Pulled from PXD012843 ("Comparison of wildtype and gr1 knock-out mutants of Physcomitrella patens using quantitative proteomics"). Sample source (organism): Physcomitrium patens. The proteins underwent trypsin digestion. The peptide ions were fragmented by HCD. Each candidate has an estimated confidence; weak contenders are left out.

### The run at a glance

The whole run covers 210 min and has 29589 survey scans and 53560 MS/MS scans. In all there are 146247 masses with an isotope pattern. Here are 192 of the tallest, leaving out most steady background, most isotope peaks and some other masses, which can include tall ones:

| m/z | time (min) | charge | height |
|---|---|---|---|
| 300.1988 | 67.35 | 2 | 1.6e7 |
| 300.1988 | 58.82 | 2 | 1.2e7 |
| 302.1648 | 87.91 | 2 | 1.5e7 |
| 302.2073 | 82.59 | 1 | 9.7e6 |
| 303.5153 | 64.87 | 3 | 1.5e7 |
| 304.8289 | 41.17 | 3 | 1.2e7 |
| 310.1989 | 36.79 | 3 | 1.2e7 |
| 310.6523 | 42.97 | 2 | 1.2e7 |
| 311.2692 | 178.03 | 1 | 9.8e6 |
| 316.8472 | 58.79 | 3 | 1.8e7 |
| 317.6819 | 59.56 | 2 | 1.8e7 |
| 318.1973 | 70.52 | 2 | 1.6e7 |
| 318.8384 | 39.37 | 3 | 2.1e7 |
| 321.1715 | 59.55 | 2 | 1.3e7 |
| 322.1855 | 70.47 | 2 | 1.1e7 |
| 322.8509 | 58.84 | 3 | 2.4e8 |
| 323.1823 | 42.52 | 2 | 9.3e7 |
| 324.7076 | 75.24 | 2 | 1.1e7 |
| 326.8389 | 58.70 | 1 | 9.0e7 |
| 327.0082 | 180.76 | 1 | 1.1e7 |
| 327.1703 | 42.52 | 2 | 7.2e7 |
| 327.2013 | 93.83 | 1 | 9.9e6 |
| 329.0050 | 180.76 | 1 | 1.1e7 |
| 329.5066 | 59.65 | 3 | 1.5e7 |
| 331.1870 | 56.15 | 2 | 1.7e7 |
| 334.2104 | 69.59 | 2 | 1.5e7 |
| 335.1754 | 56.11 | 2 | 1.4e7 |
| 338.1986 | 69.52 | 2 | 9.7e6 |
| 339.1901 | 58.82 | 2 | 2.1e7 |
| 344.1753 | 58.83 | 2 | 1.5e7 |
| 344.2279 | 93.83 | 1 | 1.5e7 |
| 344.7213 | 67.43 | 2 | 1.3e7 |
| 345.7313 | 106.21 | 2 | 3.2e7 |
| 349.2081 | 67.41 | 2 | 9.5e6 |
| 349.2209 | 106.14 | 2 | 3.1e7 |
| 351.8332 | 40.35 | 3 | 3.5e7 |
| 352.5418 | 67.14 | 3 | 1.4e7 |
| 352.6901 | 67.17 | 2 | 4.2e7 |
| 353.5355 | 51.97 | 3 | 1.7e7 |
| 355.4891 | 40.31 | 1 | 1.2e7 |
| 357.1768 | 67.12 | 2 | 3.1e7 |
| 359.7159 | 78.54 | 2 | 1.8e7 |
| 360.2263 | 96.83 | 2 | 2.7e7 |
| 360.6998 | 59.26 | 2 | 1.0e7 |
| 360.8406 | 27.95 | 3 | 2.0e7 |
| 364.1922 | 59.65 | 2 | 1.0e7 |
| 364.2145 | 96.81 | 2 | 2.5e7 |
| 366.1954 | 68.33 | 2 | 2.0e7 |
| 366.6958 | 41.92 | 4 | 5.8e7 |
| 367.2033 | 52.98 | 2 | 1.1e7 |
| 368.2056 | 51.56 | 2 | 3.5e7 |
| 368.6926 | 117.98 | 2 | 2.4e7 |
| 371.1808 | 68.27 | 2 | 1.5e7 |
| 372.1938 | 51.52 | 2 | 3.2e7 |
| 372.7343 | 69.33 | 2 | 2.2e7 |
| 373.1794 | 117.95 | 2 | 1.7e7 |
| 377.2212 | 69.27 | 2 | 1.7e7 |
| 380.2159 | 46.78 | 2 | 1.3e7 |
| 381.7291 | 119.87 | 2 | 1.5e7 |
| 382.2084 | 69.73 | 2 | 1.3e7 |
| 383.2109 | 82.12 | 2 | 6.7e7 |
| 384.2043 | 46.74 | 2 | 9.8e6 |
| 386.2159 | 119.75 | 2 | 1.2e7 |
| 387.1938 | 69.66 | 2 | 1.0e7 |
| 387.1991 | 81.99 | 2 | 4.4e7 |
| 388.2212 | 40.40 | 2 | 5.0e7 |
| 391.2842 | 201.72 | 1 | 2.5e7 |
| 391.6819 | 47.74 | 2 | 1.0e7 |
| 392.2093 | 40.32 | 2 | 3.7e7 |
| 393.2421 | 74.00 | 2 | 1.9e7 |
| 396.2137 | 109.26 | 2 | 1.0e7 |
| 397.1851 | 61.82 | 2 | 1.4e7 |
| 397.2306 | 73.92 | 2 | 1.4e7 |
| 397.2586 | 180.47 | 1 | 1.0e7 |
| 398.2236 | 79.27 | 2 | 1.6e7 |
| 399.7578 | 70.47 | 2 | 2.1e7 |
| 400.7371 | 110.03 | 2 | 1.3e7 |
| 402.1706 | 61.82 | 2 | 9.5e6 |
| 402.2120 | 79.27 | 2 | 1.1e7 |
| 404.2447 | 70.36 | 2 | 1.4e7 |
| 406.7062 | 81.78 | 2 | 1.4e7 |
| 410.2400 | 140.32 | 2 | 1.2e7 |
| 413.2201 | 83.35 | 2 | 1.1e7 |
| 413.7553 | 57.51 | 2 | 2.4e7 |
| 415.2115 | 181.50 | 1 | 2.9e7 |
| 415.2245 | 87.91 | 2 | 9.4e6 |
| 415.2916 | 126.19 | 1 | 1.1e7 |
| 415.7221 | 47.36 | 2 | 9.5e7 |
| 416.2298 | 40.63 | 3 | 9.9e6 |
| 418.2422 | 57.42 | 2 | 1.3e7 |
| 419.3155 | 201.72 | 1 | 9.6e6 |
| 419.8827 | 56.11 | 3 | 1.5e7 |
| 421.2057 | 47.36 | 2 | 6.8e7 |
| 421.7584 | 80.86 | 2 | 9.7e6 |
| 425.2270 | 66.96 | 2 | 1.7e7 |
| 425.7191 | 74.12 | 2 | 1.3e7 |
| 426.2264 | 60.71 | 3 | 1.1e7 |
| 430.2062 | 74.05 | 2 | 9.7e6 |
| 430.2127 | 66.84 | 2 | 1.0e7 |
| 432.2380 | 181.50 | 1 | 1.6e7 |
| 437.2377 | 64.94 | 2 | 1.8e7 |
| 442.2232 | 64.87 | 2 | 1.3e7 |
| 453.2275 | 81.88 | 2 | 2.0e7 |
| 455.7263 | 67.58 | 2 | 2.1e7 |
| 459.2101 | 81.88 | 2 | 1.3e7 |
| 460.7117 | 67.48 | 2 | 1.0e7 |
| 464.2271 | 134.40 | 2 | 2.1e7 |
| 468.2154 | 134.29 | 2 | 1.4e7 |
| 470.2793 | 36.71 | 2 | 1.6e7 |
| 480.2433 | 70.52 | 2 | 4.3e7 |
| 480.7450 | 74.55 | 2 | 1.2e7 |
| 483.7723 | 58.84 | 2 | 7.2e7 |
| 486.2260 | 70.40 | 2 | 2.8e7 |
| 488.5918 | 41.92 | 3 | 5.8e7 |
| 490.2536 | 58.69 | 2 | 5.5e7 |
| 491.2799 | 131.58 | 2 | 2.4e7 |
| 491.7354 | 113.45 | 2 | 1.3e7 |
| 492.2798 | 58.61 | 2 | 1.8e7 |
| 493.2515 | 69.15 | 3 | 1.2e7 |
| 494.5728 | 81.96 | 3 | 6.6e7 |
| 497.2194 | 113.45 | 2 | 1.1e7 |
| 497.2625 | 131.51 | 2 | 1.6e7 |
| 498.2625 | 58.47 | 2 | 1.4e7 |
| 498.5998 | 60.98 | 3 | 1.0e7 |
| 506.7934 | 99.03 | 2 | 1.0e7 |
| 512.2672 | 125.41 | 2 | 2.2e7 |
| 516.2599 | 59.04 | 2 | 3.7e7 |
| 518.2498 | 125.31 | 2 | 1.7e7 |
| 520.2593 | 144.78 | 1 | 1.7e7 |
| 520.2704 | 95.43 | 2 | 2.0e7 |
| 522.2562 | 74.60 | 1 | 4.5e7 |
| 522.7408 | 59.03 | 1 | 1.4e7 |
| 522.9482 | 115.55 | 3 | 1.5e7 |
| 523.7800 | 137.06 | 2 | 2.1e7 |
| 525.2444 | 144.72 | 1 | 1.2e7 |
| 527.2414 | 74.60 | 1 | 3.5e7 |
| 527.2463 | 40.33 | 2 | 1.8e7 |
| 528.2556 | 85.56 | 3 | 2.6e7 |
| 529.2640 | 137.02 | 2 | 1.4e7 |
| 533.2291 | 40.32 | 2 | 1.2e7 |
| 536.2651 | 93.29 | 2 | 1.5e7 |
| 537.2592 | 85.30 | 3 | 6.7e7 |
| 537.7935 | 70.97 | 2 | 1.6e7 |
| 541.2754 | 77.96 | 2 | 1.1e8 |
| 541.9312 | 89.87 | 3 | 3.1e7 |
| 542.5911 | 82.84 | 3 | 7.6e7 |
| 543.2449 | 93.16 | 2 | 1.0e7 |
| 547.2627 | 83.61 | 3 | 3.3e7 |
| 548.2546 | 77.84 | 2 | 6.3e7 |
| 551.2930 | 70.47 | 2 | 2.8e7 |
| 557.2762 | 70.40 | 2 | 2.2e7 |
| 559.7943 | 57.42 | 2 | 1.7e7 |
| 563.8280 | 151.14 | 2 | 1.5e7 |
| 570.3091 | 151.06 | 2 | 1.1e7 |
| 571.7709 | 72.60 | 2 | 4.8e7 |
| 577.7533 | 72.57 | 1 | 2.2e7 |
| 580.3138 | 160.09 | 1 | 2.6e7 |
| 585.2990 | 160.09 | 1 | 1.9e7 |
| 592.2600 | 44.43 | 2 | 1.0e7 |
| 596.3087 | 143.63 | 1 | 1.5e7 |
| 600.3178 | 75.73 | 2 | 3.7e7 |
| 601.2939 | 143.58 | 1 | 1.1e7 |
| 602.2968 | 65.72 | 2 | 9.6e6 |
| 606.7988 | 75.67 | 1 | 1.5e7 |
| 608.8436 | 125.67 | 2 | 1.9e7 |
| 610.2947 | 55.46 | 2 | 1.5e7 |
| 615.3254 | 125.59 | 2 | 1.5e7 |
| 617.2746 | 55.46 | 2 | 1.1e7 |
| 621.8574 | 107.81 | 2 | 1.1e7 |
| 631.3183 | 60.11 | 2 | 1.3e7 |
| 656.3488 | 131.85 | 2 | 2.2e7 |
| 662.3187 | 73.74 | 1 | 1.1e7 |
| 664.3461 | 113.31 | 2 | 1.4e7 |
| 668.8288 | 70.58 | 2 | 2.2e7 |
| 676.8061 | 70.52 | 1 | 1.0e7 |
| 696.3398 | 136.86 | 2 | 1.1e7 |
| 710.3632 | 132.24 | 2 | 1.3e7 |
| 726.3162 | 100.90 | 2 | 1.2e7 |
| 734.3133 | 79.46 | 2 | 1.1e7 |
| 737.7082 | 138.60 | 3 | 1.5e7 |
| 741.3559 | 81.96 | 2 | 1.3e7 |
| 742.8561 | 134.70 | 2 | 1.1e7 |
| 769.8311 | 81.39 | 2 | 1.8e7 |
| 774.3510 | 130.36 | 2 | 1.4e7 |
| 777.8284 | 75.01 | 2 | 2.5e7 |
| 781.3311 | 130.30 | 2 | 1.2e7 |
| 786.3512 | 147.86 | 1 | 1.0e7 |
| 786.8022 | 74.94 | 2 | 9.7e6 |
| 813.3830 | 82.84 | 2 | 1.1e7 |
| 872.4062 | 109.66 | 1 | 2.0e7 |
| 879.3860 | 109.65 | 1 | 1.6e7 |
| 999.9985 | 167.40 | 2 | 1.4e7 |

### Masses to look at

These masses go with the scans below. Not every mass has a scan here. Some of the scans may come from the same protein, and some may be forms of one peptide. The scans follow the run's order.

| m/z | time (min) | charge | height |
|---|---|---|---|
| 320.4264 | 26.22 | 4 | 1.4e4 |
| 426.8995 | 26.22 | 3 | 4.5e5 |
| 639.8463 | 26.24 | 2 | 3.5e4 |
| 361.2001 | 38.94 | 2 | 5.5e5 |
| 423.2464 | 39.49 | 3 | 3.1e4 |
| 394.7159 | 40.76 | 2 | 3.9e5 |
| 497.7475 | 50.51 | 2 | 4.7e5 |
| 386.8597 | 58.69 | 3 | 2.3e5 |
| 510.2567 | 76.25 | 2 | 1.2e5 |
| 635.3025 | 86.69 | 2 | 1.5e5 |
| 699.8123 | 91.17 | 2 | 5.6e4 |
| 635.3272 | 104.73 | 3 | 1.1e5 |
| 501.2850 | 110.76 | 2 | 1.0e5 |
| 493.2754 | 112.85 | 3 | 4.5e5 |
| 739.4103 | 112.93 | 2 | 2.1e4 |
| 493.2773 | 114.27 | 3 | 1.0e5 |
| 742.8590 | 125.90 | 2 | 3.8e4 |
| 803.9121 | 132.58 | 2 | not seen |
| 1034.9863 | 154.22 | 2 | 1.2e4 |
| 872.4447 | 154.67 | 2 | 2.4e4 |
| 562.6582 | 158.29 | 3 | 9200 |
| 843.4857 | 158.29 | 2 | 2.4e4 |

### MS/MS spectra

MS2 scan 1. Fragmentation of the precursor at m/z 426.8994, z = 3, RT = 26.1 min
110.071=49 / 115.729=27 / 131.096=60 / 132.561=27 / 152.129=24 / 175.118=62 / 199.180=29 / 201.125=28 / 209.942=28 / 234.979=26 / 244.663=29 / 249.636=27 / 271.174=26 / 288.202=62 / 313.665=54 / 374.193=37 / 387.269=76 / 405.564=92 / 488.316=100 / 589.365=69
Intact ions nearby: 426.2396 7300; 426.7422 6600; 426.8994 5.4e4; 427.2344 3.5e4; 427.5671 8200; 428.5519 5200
Fragment ions: 175.118 is y1 | 288.202 is y2 | 387.269 is y3 | 488.316 is y4 | 244.663 is y4++ | 589.365 is y5 | 271.174 is y2-NH3 | 405.564 is p-CH4SO+++
Possible peptides:
#1 KREEM[Oxidation]TTVLR (almost certain)
Source protein: 60S ribosomal protein L36 (LOC112291862, A0A2K1LAK2)

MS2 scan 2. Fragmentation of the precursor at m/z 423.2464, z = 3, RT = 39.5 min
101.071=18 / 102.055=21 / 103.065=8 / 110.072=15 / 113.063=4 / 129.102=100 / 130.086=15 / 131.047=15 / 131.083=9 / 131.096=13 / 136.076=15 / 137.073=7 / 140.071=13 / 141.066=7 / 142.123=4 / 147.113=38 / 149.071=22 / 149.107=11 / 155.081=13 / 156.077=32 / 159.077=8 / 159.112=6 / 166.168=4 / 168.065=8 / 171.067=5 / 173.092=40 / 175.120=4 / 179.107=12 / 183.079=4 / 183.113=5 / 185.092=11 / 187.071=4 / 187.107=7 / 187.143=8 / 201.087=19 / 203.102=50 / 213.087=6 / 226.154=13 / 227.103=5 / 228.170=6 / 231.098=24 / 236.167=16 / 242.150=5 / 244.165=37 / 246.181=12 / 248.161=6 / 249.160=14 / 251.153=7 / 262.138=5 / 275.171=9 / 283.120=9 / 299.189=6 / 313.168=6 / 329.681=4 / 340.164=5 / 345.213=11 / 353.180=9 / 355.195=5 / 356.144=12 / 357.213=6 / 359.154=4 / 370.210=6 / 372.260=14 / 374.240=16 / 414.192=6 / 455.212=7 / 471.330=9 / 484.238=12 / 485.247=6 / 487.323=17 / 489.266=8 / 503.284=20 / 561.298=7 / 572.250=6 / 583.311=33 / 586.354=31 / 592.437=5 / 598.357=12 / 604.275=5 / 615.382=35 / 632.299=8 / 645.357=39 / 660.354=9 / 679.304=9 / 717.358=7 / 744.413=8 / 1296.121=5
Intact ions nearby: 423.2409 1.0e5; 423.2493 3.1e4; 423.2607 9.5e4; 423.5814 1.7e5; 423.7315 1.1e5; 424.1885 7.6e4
Fragment ions: 147.113 is y1 | 244.165 is y2 | 372.260 is y3 | 471.330 is y4 | 236.167 is y4++ | 586.354 is y5 | 226.154 is b2 | 355.195 is b3 | 484.238 is b4 | 583.311 is b5 | 129.102 is y1-H2O | 130.086 is y1-NH3 | 102.055 is immonium E
Possible peptides:
#1 KPEEVVDVKPK (almost certain)
Source protein: tRNA-binding domain-containing protein (LOC112283556, A9S3L0)

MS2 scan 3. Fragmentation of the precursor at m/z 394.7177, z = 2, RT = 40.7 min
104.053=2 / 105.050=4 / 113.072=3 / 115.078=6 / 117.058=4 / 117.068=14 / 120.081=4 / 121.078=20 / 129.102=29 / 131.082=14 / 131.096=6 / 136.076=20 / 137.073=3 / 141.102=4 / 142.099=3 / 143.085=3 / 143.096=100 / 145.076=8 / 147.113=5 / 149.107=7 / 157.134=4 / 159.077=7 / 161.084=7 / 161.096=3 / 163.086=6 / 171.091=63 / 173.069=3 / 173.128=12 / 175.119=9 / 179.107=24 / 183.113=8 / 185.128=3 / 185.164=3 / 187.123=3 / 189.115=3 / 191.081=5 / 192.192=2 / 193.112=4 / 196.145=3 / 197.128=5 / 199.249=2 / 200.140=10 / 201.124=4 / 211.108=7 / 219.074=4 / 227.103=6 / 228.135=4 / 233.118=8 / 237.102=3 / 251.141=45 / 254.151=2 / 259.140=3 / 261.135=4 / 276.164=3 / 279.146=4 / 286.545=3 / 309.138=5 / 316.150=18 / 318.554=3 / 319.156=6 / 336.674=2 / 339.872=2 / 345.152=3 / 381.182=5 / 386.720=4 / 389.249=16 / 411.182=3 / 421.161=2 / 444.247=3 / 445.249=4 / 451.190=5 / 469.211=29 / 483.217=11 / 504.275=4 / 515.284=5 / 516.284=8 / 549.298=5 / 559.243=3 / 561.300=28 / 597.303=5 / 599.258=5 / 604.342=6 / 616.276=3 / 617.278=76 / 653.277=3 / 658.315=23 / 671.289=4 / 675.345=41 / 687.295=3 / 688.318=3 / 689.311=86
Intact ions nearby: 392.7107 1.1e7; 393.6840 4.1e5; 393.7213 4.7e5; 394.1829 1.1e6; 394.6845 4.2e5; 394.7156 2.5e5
Fragment ions: 175.119 is y1 | 276.164 is y2 | 389.249 is y3 | 504.275 is y4 | 561.300 is y5 | 675.345 is y6 | 228.135 is b2 | 259.140 is y2-NH3 | 658.315 is y6-NH3 | 211.108 is b2-NH3 | 200.140 is a2
Possible peptides:
#1 INGDLTR (almost certain)
Source protein: Alpha-carbonic anhydrase domain-containing protein (LOC112284350, A0A7I4EI16)

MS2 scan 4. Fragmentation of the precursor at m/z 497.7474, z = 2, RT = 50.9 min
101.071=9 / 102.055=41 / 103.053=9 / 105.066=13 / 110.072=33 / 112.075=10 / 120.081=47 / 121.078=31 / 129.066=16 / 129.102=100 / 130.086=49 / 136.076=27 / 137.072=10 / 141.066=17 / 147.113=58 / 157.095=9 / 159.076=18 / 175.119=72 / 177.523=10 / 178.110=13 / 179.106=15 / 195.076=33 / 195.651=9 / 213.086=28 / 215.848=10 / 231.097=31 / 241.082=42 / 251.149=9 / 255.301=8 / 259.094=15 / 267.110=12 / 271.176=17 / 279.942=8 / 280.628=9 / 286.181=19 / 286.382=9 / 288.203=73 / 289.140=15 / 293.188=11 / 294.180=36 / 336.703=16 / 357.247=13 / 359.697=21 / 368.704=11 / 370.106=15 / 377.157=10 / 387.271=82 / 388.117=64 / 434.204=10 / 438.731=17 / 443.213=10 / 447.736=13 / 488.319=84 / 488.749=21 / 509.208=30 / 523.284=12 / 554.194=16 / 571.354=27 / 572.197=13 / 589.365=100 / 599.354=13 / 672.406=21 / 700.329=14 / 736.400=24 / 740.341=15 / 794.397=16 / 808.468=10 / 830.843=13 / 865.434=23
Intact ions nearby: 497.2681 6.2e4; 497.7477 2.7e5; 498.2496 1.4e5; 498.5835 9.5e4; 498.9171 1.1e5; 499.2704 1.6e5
Compared with scan 1, the neutral mass is about 284.20 Da lighter. Recurring here: that scan's y1, y2, y3, y4 and y5.
Fragment ions: 175.119 is y1 | 288.203 is y2 | 387.271 is y3 | 488.319 is y4 | 589.365 is y5 | 736.400 is y6 | 368.704 is y6++ | 865.434 is y7 | 259.094 is b2 | 271.176 is y2-NH3 | 571.354 is y5-H2O | 286.181 is y5-H2O++ | 672.406 is y6-CH4SO | 336.703 is y6-CH4SO++ | 359.697 is y6-H2O++ | 241.082 is b2-H2O | 388.117 is b3-H2O | 102.055 is a1 | 231.097 is a2
Possible peptides:
#1 EEM[Oxidation]TTVLR (almost certain)
Source protein: 60S ribosomal protein L36 (LOC112291862, A0A2K1LAK2)

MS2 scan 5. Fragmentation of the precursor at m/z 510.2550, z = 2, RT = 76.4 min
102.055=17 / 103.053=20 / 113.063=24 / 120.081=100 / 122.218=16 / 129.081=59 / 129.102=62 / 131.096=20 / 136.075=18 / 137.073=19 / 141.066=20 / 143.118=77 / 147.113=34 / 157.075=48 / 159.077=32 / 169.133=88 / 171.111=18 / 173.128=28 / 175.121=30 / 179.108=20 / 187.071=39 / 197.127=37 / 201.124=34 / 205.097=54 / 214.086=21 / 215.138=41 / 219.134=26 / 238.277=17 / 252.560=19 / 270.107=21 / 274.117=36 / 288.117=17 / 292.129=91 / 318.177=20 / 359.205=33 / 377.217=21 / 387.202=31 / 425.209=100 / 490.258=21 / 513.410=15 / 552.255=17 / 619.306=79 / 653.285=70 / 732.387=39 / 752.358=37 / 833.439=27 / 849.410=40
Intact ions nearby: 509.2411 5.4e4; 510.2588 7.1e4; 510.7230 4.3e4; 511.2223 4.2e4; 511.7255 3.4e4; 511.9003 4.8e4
Fragment ions: 175.121 is y1 | 490.258 is y4 | 619.306 is y5 | 732.387 is y6 | 833.439 is y7 | 187.071 is b2 | 288.117 is b3 | 270.107 is b3-H2O | 159.077 is a2 | 102.055 is immonium E
Possible peptides:
#1 GETLEDSIR (almost certain)
Source protein: aspartate carbamoyltransferase (LOC112287051, A0A2K1L7A8)

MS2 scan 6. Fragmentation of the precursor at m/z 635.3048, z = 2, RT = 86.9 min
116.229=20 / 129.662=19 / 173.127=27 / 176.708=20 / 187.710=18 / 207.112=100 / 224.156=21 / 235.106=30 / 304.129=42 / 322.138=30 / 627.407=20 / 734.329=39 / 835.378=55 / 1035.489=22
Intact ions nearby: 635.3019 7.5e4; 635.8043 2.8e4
Fragment ions: 734.329 is y8 | 835.378 is y9 | 1035.489 is y11 | 235.106 is b2 | 322.138 is b3 | 304.129 is b3-H2O | 207.112 is a2
Possible peptides:
#1 SFSLTGGSEDAAK (highly likely)
Source protein: PPIase cyclophilin-type domain-containing protein (LOC112293731, A0A2K1J9Z3)

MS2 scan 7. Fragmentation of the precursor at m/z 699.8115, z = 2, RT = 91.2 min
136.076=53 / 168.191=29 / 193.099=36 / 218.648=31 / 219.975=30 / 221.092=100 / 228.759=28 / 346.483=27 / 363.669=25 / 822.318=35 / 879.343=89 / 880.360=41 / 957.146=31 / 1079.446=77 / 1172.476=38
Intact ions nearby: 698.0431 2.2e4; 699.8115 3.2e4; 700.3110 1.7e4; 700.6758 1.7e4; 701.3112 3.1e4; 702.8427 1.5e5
Fragment ions: 822.318 is y6 | 879.343 is y7 | 1079.446 is y9 | 221.092 is b2 | 193.099 is a2 | 136.076 is immonium Y
Possible peptides:
#1 GYVSIGC[Carbamidomethyl]EPC[Carbamidomethyl]TR (highly likely)
Source protein: Adenosine 5' phosphosulfate reductase (apr, Q8L5D4)

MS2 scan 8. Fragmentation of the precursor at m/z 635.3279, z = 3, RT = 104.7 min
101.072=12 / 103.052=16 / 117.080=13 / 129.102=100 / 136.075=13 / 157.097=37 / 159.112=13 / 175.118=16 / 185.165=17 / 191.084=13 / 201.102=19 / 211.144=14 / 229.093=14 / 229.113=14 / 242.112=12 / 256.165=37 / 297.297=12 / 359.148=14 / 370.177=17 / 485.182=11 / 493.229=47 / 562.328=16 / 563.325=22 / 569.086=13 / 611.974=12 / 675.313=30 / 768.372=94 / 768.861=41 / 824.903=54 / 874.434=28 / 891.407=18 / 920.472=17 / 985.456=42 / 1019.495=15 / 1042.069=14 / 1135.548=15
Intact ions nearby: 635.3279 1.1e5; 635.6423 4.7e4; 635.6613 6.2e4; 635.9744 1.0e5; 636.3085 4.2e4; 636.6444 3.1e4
Fragment ions: 175.118 is y1 | 891.407 is y7 | 1019.495 is y8 | 675.313 is y11++ | 768.372 is y13++ | 824.903 is y14++ | 874.434 is y15++ | 157.097 is b2 | 256.165 is b3 | 129.102 is a2
Possible peptides:
#1 GVVLSVNTDKTDEEELR (highly likely)
Source protein: GH3-like protein (PpGH3L1, Q948Q3)

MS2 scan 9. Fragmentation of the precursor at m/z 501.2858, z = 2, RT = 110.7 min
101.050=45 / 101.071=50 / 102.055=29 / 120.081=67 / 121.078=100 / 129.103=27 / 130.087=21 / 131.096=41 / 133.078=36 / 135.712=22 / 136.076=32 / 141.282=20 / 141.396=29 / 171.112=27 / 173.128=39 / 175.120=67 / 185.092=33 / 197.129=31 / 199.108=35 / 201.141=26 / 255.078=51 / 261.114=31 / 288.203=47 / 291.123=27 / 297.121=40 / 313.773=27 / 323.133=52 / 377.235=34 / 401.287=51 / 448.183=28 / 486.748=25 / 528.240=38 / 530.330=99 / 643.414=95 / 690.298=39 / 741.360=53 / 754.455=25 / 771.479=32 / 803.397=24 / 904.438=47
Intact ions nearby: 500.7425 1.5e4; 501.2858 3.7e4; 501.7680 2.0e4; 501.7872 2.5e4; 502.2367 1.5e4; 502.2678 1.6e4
Fragment ions: 175.120 is y1 | 288.203 is y2 | 401.287 is y3 | 530.330 is y4 | 643.414 is y5 | 771.479 is y6 | 377.235 is y6-H2O++ | 102.055 is a1 | 101.071 is immonium Q
Possible peptides:
#1 ETQLELLR (almost certain)
Source protein: GH3-like protein (PpGH3L1, Q948Q3)

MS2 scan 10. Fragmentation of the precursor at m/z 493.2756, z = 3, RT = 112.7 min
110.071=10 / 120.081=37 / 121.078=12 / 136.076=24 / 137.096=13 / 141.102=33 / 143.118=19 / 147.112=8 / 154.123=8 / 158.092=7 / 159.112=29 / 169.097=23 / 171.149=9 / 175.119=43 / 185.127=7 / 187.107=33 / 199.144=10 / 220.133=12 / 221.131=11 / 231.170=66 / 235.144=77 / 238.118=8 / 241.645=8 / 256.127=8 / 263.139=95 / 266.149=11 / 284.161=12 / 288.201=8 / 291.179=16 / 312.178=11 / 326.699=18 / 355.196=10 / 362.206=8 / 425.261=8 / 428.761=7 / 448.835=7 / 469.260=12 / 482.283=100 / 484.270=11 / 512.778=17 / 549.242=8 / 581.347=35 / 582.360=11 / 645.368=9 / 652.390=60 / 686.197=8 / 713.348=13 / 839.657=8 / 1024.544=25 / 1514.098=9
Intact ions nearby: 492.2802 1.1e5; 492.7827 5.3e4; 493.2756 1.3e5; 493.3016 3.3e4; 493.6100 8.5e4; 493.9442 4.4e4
Fragment ions: 175.119 is y1 | 312.178 is y2 | 425.261 is y3 | 482.283 is y4 | 241.645 is y4++ | 581.347 is y5 | 291.179 is y5++ | 652.390 is y6 | 326.699 is y6++ | 469.260 is y9++ | 1024.544 is y10 | 512.778 is y10++ | 169.097 is b2 | 256.127 is b3 | 355.196 is b4 | 713.348 is b8 | 158.092 is y1-NH3 | 238.118 is b3-H2O | 141.102 is a2 | 159.112 is int(SV-CO) | 171.149 is int(VV-CO) | 185.127 is int(IA) | 187.107 is int(SV) | 199.144 is int(VV) | 266.149 is int(PSV-H2O) | 284.161 is int(PSV) | 110.071 is immonium H
Possible peptides:
#1 APSVVSN[Deamidated]GIAVGLHR (highly likely)
Source protein: 60S ribosomal protein L36 (LOC112291862, A0A2K1LAK2)

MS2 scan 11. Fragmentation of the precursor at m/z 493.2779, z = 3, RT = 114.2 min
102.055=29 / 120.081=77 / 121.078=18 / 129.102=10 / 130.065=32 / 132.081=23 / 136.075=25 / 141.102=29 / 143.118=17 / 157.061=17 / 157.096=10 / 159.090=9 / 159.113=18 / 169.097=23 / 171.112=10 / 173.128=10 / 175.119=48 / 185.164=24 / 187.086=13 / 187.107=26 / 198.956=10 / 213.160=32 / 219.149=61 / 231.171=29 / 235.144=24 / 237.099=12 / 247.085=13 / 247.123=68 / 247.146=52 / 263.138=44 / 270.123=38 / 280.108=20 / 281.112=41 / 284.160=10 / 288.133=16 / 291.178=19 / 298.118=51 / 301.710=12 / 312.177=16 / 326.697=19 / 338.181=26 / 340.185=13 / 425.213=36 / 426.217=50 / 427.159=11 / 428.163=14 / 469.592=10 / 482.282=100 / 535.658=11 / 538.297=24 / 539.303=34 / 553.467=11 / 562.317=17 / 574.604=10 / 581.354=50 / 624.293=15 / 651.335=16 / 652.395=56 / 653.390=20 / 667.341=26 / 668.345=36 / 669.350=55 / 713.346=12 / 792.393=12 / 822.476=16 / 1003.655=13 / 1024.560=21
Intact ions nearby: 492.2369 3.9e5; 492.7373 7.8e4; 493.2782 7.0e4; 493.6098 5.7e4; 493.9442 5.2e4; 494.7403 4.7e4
The same precursor as scan 10. The peaks in common include scan 10's y1, y2, y4, y5, y5++, y6, y6++ and y10.
Fragment ions: 175.119 is y1 | 312.177 is y2 | 482.282 is y4 | 581.354 is y5 | 291.178 is y5++ | 652.395 is y6 | 326.697 is y6++ | 1024.560 is y10 | 562.317 is y11++ | 169.097 is b2 | 713.346 is b8 | 141.102 is a2 | 284.160 is int(PSV)
Possible peptides:
#1 APSVVSN[Deamidated]GIAVGLHR (highly likely)
Source protein: 60S ribosomal protein L36 (LOC112291862, A0A2K1LAK2)

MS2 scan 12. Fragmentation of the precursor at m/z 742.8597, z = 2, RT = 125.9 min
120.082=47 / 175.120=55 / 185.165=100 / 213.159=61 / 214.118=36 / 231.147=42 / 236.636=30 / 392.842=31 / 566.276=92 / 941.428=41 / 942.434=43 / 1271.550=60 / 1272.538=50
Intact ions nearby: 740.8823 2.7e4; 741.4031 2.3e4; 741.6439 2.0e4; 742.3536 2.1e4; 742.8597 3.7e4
Fragment ions: 175.120 is y1 | 566.276 is y4 | 941.428 is y7 | 1271.550 is y10 | 213.159 is b2 | 185.165 is a2 | 120.082 is immonium F | 942.434 is y7 13C
Possible peptides:
#1 VLDQSFNNPYMR as its M+1 isotope (highly likely)
Source protein: GH3-like protein (PpGH3L1, Q948Q3)

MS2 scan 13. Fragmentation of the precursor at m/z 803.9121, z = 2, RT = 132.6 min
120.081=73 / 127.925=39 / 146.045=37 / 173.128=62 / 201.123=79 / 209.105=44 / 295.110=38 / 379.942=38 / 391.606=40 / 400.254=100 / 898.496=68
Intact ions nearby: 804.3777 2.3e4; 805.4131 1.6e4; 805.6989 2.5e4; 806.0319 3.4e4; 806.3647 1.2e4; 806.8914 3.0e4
Fragment ions: 400.254 is y4 | 898.496 is y9 | 201.123 is b2 | 173.128 is a2 | 295.110 is int(FM[Oxidation]) | 120.081 is immonium F
Possible peptides:
#1 TVFM[Oxidation]DVAIEGQPVGK (about even)
Source protein: PPIase cyclophilin-type domain-containing protein (LOC112293731, A0A2K1J9Z3), if the peptide is right

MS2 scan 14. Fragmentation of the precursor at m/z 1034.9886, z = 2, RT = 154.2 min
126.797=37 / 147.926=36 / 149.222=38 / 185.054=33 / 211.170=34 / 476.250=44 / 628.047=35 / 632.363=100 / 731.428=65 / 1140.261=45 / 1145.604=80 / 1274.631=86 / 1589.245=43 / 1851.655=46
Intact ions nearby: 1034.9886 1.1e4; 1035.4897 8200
Fragment ions: 632.363 is y6 | 731.428 is y7 | 1145.604 is y11 | 1274.631 is y12 | 185.054 is b2-H2O
Possible peptides:
#1 DSAGYDSVEGDEIVGLTDVK (about even)
Source protein: GH3-like protein (PpGH3L1, Q948Q3), if the peptide is right

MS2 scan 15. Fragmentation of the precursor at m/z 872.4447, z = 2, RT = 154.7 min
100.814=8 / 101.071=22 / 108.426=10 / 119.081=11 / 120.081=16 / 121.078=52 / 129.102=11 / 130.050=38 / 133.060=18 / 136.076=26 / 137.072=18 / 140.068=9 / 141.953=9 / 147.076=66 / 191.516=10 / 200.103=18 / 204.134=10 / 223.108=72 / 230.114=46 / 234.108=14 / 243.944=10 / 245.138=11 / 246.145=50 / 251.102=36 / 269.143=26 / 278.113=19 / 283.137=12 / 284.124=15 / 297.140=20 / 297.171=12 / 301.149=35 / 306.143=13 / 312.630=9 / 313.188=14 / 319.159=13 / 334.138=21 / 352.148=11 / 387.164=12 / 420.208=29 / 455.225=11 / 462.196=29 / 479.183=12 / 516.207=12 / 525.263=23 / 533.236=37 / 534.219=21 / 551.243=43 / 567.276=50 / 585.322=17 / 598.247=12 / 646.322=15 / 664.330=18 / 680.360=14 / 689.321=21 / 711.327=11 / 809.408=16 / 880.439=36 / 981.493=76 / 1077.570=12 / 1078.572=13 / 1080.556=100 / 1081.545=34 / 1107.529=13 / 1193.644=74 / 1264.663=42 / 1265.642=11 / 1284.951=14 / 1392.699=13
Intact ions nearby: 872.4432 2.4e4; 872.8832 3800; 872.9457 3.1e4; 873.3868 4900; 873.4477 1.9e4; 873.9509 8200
Fragment ions: 204.134 is y2 | 319.159 is y3 | 420.208 is y4 | 567.276 is y5 | 680.360 is y6 | 809.408 is y7 | 880.439 is y8 | 981.493 is y9 | 1080.556 is y10 | 1193.644 is y11 | 1264.663 is y12 | 251.102 is b2 | 352.148 is b3 | 551.243 is b5 | 664.330 is b6 | 129.102 is y1-H2O | 301.149 is y3-H2O | 334.138 is b3-H2O | 462.196 is b4-H2O | 533.236 is b5-H2O | 534.219 is b5-NH3 | 646.322 is b6-H2O | 223.108 is a2 | 200.103 is int(QA) | 230.114 is int(TQ) | 313.188 is int(QAI) | 101.071 is immonium Q | 120.081 is immonium F | 136.076 is immonium Y
Possible peptides:
#1 SYTQAIVTAEIFTDGK (almost certain)
Source protein: Alpha-carbonic anhydrase domain-containing protein (LOC112284350, A0A7I4EI16)

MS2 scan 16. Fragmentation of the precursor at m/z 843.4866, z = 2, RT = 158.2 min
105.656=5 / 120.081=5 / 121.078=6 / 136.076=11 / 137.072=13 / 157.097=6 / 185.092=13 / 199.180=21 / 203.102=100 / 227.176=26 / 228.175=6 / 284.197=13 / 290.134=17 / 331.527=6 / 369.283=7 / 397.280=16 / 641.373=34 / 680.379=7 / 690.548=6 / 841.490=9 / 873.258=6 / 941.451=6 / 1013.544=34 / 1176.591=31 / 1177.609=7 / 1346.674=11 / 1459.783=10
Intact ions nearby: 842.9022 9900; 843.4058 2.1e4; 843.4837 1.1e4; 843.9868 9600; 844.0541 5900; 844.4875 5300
Fragment ions: 641.373 is y6 | 841.490 is y8 | 1013.544 is y10 | 1176.591 is y11 | 1459.783 is y14 | 227.176 is b2 | 397.280 is b4 | 199.180 is a2 | 369.283 is a4 | 284.197 is int(LIG) | 136.076 is immonium Y
Possible peptides:
#1 ILIGLYGDTVPIGAQR (highly likely)
Source protein: PPIase cyclophilin-type domain-containing protein (LOC112293731, A0A2K1J9Z3)

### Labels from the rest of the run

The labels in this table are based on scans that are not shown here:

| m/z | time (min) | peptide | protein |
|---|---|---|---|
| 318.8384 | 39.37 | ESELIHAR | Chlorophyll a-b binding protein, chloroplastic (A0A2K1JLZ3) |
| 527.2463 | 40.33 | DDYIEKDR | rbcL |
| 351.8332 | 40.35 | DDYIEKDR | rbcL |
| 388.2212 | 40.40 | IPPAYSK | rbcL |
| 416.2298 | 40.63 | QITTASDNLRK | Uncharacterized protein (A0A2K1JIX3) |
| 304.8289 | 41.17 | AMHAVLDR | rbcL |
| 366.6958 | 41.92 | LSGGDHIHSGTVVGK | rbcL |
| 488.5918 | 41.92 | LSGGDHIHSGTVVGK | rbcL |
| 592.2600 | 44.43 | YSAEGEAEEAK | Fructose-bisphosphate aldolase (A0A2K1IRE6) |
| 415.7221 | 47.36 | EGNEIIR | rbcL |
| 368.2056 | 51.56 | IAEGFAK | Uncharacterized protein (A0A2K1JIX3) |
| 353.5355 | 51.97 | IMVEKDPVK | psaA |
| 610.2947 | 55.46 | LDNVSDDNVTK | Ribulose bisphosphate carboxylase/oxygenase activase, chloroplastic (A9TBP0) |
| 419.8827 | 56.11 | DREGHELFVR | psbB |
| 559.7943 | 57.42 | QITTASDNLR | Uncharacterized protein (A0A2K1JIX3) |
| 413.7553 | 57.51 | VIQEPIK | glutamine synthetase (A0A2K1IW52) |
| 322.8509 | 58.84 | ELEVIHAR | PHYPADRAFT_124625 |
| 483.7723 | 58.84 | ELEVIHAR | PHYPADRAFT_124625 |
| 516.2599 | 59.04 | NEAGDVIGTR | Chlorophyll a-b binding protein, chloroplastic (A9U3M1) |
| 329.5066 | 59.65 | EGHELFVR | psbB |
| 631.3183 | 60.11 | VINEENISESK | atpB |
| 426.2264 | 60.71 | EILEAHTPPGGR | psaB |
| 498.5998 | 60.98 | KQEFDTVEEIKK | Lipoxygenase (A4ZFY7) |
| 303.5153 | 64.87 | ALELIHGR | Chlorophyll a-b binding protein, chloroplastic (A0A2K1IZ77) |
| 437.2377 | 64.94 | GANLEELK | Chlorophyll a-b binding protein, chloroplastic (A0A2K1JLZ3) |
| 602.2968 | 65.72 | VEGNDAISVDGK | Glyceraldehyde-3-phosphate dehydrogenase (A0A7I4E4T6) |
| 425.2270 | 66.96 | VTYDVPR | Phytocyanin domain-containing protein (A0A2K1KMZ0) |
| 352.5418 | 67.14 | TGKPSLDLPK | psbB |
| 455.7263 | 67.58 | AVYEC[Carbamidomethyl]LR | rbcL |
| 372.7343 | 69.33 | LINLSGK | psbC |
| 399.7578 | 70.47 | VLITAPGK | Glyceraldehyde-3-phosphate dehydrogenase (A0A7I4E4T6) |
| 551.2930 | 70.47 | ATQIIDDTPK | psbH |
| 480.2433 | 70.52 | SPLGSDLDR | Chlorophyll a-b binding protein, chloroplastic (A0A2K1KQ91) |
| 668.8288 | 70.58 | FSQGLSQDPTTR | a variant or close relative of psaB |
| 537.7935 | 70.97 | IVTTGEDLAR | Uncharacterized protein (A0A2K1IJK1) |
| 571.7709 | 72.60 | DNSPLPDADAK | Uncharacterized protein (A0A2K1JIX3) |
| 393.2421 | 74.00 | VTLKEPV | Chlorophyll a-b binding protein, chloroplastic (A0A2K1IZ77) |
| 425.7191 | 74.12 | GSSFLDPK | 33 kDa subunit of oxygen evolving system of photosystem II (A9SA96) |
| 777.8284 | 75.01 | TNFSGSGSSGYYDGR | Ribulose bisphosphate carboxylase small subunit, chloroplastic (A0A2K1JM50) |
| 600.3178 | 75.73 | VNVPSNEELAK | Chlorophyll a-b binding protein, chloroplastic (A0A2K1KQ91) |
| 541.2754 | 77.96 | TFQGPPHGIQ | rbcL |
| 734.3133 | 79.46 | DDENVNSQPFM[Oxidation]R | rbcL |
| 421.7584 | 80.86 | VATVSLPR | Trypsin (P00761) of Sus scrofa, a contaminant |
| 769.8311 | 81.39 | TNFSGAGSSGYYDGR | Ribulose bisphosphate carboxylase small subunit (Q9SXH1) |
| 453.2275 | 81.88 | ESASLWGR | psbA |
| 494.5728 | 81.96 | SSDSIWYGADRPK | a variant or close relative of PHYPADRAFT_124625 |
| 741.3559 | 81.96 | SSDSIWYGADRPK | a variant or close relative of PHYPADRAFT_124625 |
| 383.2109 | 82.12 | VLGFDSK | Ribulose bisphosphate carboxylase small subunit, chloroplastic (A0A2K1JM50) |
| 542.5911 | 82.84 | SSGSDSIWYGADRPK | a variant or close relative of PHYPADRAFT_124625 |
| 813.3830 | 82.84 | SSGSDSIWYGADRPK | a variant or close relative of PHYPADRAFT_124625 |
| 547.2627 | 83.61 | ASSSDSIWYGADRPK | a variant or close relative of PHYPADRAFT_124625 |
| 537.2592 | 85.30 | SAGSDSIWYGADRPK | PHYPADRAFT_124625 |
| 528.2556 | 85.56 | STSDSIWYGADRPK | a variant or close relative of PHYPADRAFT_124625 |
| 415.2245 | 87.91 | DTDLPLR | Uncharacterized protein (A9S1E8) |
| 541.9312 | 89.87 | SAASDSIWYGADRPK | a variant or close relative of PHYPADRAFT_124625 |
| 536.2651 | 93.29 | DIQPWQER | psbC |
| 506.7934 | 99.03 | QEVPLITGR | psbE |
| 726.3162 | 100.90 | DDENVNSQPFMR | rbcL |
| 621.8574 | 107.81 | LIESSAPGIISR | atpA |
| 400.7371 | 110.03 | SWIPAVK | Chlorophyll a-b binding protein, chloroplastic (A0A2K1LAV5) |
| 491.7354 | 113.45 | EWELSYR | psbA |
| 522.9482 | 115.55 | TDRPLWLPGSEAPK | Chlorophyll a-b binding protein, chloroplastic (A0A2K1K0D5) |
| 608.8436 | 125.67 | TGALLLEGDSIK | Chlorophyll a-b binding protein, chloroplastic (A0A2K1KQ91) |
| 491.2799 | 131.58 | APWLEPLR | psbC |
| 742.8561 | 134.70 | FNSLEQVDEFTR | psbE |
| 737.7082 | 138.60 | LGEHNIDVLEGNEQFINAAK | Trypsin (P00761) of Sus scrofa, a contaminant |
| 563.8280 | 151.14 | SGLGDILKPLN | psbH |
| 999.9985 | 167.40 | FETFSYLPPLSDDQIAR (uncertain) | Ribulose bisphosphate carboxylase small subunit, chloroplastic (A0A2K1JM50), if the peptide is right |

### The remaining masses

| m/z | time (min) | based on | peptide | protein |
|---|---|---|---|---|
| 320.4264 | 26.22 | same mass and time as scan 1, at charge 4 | KREEM[Oxidation]TTVLR | 60S ribosomal protein L36 (A0A2K1LAK2) |
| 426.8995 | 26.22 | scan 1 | KREEM[Oxidation]TTVLR | 60S ribosomal protein L36 (A0A2K1LAK2) |
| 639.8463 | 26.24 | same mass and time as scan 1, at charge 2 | KREEM[Oxidation]TTVLR | 60S ribosomal protein L36 (A0A2K1LAK2) |
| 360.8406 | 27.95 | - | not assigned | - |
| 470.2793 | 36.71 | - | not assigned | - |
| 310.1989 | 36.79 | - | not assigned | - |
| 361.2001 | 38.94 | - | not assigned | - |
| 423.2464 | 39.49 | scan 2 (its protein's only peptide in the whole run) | KPEEVVDVKPK | tRNA-binding domain-containing protein (A9S3L0) (rests on one peptide) |
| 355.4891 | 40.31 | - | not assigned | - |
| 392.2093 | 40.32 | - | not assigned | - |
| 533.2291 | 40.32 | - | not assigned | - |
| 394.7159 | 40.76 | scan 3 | INGDLTR | Alpha-carbonic anhydrase domain-containing protein (A0A7I4EI16) |
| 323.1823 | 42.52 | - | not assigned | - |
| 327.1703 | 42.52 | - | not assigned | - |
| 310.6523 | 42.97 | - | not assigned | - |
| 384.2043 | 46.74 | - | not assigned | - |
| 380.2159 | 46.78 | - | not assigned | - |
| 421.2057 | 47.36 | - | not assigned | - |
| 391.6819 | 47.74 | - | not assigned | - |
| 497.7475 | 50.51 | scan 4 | EEM[Oxidation]TTVLR | 60S ribosomal protein L36 (A0A2K1LAK2) |
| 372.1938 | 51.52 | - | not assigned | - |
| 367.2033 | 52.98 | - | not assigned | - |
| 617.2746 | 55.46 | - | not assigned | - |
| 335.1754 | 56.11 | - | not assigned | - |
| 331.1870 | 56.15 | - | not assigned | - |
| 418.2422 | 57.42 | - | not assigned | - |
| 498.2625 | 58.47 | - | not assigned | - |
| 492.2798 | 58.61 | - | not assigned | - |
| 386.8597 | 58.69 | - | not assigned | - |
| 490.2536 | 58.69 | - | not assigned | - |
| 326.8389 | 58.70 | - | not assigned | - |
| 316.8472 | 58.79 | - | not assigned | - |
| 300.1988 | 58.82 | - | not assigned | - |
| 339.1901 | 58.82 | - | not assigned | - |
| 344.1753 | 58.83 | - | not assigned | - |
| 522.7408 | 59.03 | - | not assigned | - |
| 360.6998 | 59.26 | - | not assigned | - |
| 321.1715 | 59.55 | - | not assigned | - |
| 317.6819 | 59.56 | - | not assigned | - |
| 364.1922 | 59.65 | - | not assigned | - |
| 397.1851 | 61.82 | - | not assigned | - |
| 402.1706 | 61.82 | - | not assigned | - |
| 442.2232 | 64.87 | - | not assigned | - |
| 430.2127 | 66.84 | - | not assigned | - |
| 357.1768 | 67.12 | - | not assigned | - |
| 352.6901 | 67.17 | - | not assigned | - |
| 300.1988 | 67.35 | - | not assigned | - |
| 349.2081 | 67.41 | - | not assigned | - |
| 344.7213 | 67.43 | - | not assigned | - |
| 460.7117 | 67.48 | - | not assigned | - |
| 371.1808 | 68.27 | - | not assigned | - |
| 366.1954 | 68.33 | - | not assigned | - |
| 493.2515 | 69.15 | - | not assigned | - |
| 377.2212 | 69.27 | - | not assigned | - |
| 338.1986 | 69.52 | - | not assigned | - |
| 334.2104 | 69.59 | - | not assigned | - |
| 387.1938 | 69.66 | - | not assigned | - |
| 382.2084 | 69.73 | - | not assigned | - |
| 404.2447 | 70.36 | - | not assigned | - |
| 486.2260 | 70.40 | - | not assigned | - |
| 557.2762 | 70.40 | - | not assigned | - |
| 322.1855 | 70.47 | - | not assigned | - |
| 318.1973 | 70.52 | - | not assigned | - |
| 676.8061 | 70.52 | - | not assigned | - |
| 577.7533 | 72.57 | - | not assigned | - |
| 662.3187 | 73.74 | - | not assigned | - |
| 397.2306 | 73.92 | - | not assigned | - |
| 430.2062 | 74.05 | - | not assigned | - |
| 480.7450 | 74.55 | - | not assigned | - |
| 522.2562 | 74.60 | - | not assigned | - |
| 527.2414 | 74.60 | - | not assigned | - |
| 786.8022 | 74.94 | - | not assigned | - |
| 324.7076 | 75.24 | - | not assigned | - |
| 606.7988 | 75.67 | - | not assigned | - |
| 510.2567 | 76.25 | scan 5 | GETLEDSIR | aspartate carbamoyltransferase (A0A2K1L7A8) |
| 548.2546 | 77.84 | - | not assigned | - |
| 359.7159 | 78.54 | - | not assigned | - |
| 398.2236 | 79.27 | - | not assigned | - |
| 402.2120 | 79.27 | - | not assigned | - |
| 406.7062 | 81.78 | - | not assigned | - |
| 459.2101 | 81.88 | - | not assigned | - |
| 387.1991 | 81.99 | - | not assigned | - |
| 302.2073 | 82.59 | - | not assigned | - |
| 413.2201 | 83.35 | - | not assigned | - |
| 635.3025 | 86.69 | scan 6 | SFSLTGGSEDAAK | PPIase cyclophilin-type domain-containing protein (A0A2K1J9Z3) |
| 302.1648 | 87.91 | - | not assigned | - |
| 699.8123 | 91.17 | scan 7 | GYVSIGC[Carbamidomethyl]EPC[Carbamidomethyl]TR | apr |
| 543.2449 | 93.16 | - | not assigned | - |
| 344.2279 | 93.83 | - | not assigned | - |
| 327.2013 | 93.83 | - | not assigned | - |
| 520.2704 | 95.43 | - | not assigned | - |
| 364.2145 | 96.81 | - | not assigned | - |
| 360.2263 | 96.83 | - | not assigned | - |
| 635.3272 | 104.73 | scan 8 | GVVLSVNTDKTDEEELR | PpGH3L1 |
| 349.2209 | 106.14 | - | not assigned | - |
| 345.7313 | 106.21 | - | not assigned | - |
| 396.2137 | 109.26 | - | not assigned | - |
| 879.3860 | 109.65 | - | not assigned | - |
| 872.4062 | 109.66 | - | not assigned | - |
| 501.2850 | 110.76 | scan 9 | ETQLELLR | PpGH3L1 |
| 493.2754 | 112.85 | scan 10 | APSVVSN[Deamidated]GIAVGLHR | 60S ribosomal protein L36 (A0A2K1LAK2) |
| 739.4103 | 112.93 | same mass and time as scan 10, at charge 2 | APSVVSN[Deamidated]GIAVGLHR | 60S ribosomal protein L36 (A0A2K1LAK2) |
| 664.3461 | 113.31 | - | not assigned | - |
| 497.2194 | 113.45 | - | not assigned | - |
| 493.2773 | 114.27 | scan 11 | APSVVSN[Deamidated]GIAVGLHR | 60S ribosomal protein L36 (A0A2K1LAK2) |
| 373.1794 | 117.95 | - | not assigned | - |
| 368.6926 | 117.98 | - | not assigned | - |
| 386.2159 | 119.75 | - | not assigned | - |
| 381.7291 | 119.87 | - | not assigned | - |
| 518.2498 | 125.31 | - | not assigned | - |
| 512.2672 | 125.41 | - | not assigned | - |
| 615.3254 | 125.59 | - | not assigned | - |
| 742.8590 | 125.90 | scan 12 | VLDQSFNNPYMR as its M+1 isotope | PpGH3L1 |
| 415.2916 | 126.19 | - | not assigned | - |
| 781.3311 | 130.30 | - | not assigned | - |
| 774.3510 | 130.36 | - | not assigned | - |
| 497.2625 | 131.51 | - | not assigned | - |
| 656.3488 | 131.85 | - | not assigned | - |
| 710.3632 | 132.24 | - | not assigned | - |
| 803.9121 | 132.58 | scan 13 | TVFM[Oxidation]DVAIEGQPVGK (uncertain) | PPIase cyclophilin-type domain-containing protein (A0A2K1J9Z3), if the peptide is right |
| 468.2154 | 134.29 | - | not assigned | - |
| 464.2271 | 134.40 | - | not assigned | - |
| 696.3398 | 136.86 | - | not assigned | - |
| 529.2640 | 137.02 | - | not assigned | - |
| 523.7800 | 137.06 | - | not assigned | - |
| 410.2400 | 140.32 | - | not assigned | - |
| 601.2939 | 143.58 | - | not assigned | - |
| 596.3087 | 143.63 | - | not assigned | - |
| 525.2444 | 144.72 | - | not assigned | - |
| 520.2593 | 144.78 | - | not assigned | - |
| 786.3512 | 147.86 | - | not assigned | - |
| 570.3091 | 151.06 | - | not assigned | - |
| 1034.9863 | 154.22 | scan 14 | DSAGYDSVEGDEIVGLTDVK (uncertain) | PpGH3L1, if the peptide is right |
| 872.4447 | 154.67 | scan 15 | SYTQAIVTAEIFTDGK | Alpha-carbonic anhydrase domain-containing protein (A0A7I4EI16) |
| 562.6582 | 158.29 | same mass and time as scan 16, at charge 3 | ILIGLYGDTVPIGAQR | PPIase cyclophilin-type domain-containing protein (A0A2K1J9Z3) |
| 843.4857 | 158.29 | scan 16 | ILIGLYGDTVPIGAQR | PPIase cyclophilin-type domain-containing protein (A0A2K1J9Z3) |
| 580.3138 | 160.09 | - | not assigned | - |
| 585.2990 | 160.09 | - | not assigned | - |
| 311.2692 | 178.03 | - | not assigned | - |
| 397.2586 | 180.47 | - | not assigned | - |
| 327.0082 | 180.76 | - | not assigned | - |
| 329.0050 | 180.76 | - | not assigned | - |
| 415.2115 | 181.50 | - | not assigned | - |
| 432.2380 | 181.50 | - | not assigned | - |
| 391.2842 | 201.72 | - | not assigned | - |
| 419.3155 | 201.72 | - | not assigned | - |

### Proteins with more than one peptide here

- Scans 1, 4, 10 and 11: 3 peptides of 60S ribosomal protein L36 (LOC112291862, A0A2K1LAK2). These scans cover residues 2-16 and 89-98 of its 110 residues.
- Scans 3 and 15: 2 peptides of Alpha-carbonic anhydrase domain-containing protein (LOC112284350, A0A7I4EI16). These scans cover residues 139-161 of its 333 residues.
- Scans 6 and 16: 2 peptides of PPIase cyclophilin-type domain-containing protein (LOC112293731, A0A2K1J9Z3). These scans cover residues 153-168 and 201-213 of its 362 residues. Scan 13 may belong here too.
- Scans 8, 9 and 12: 3 peptides of GH3-like protein (PpGH3L1, Q948Q3). These scans cover residues 32-39, 434-450 and 506-517 of its 599 residues. Scan 14 may belong here too.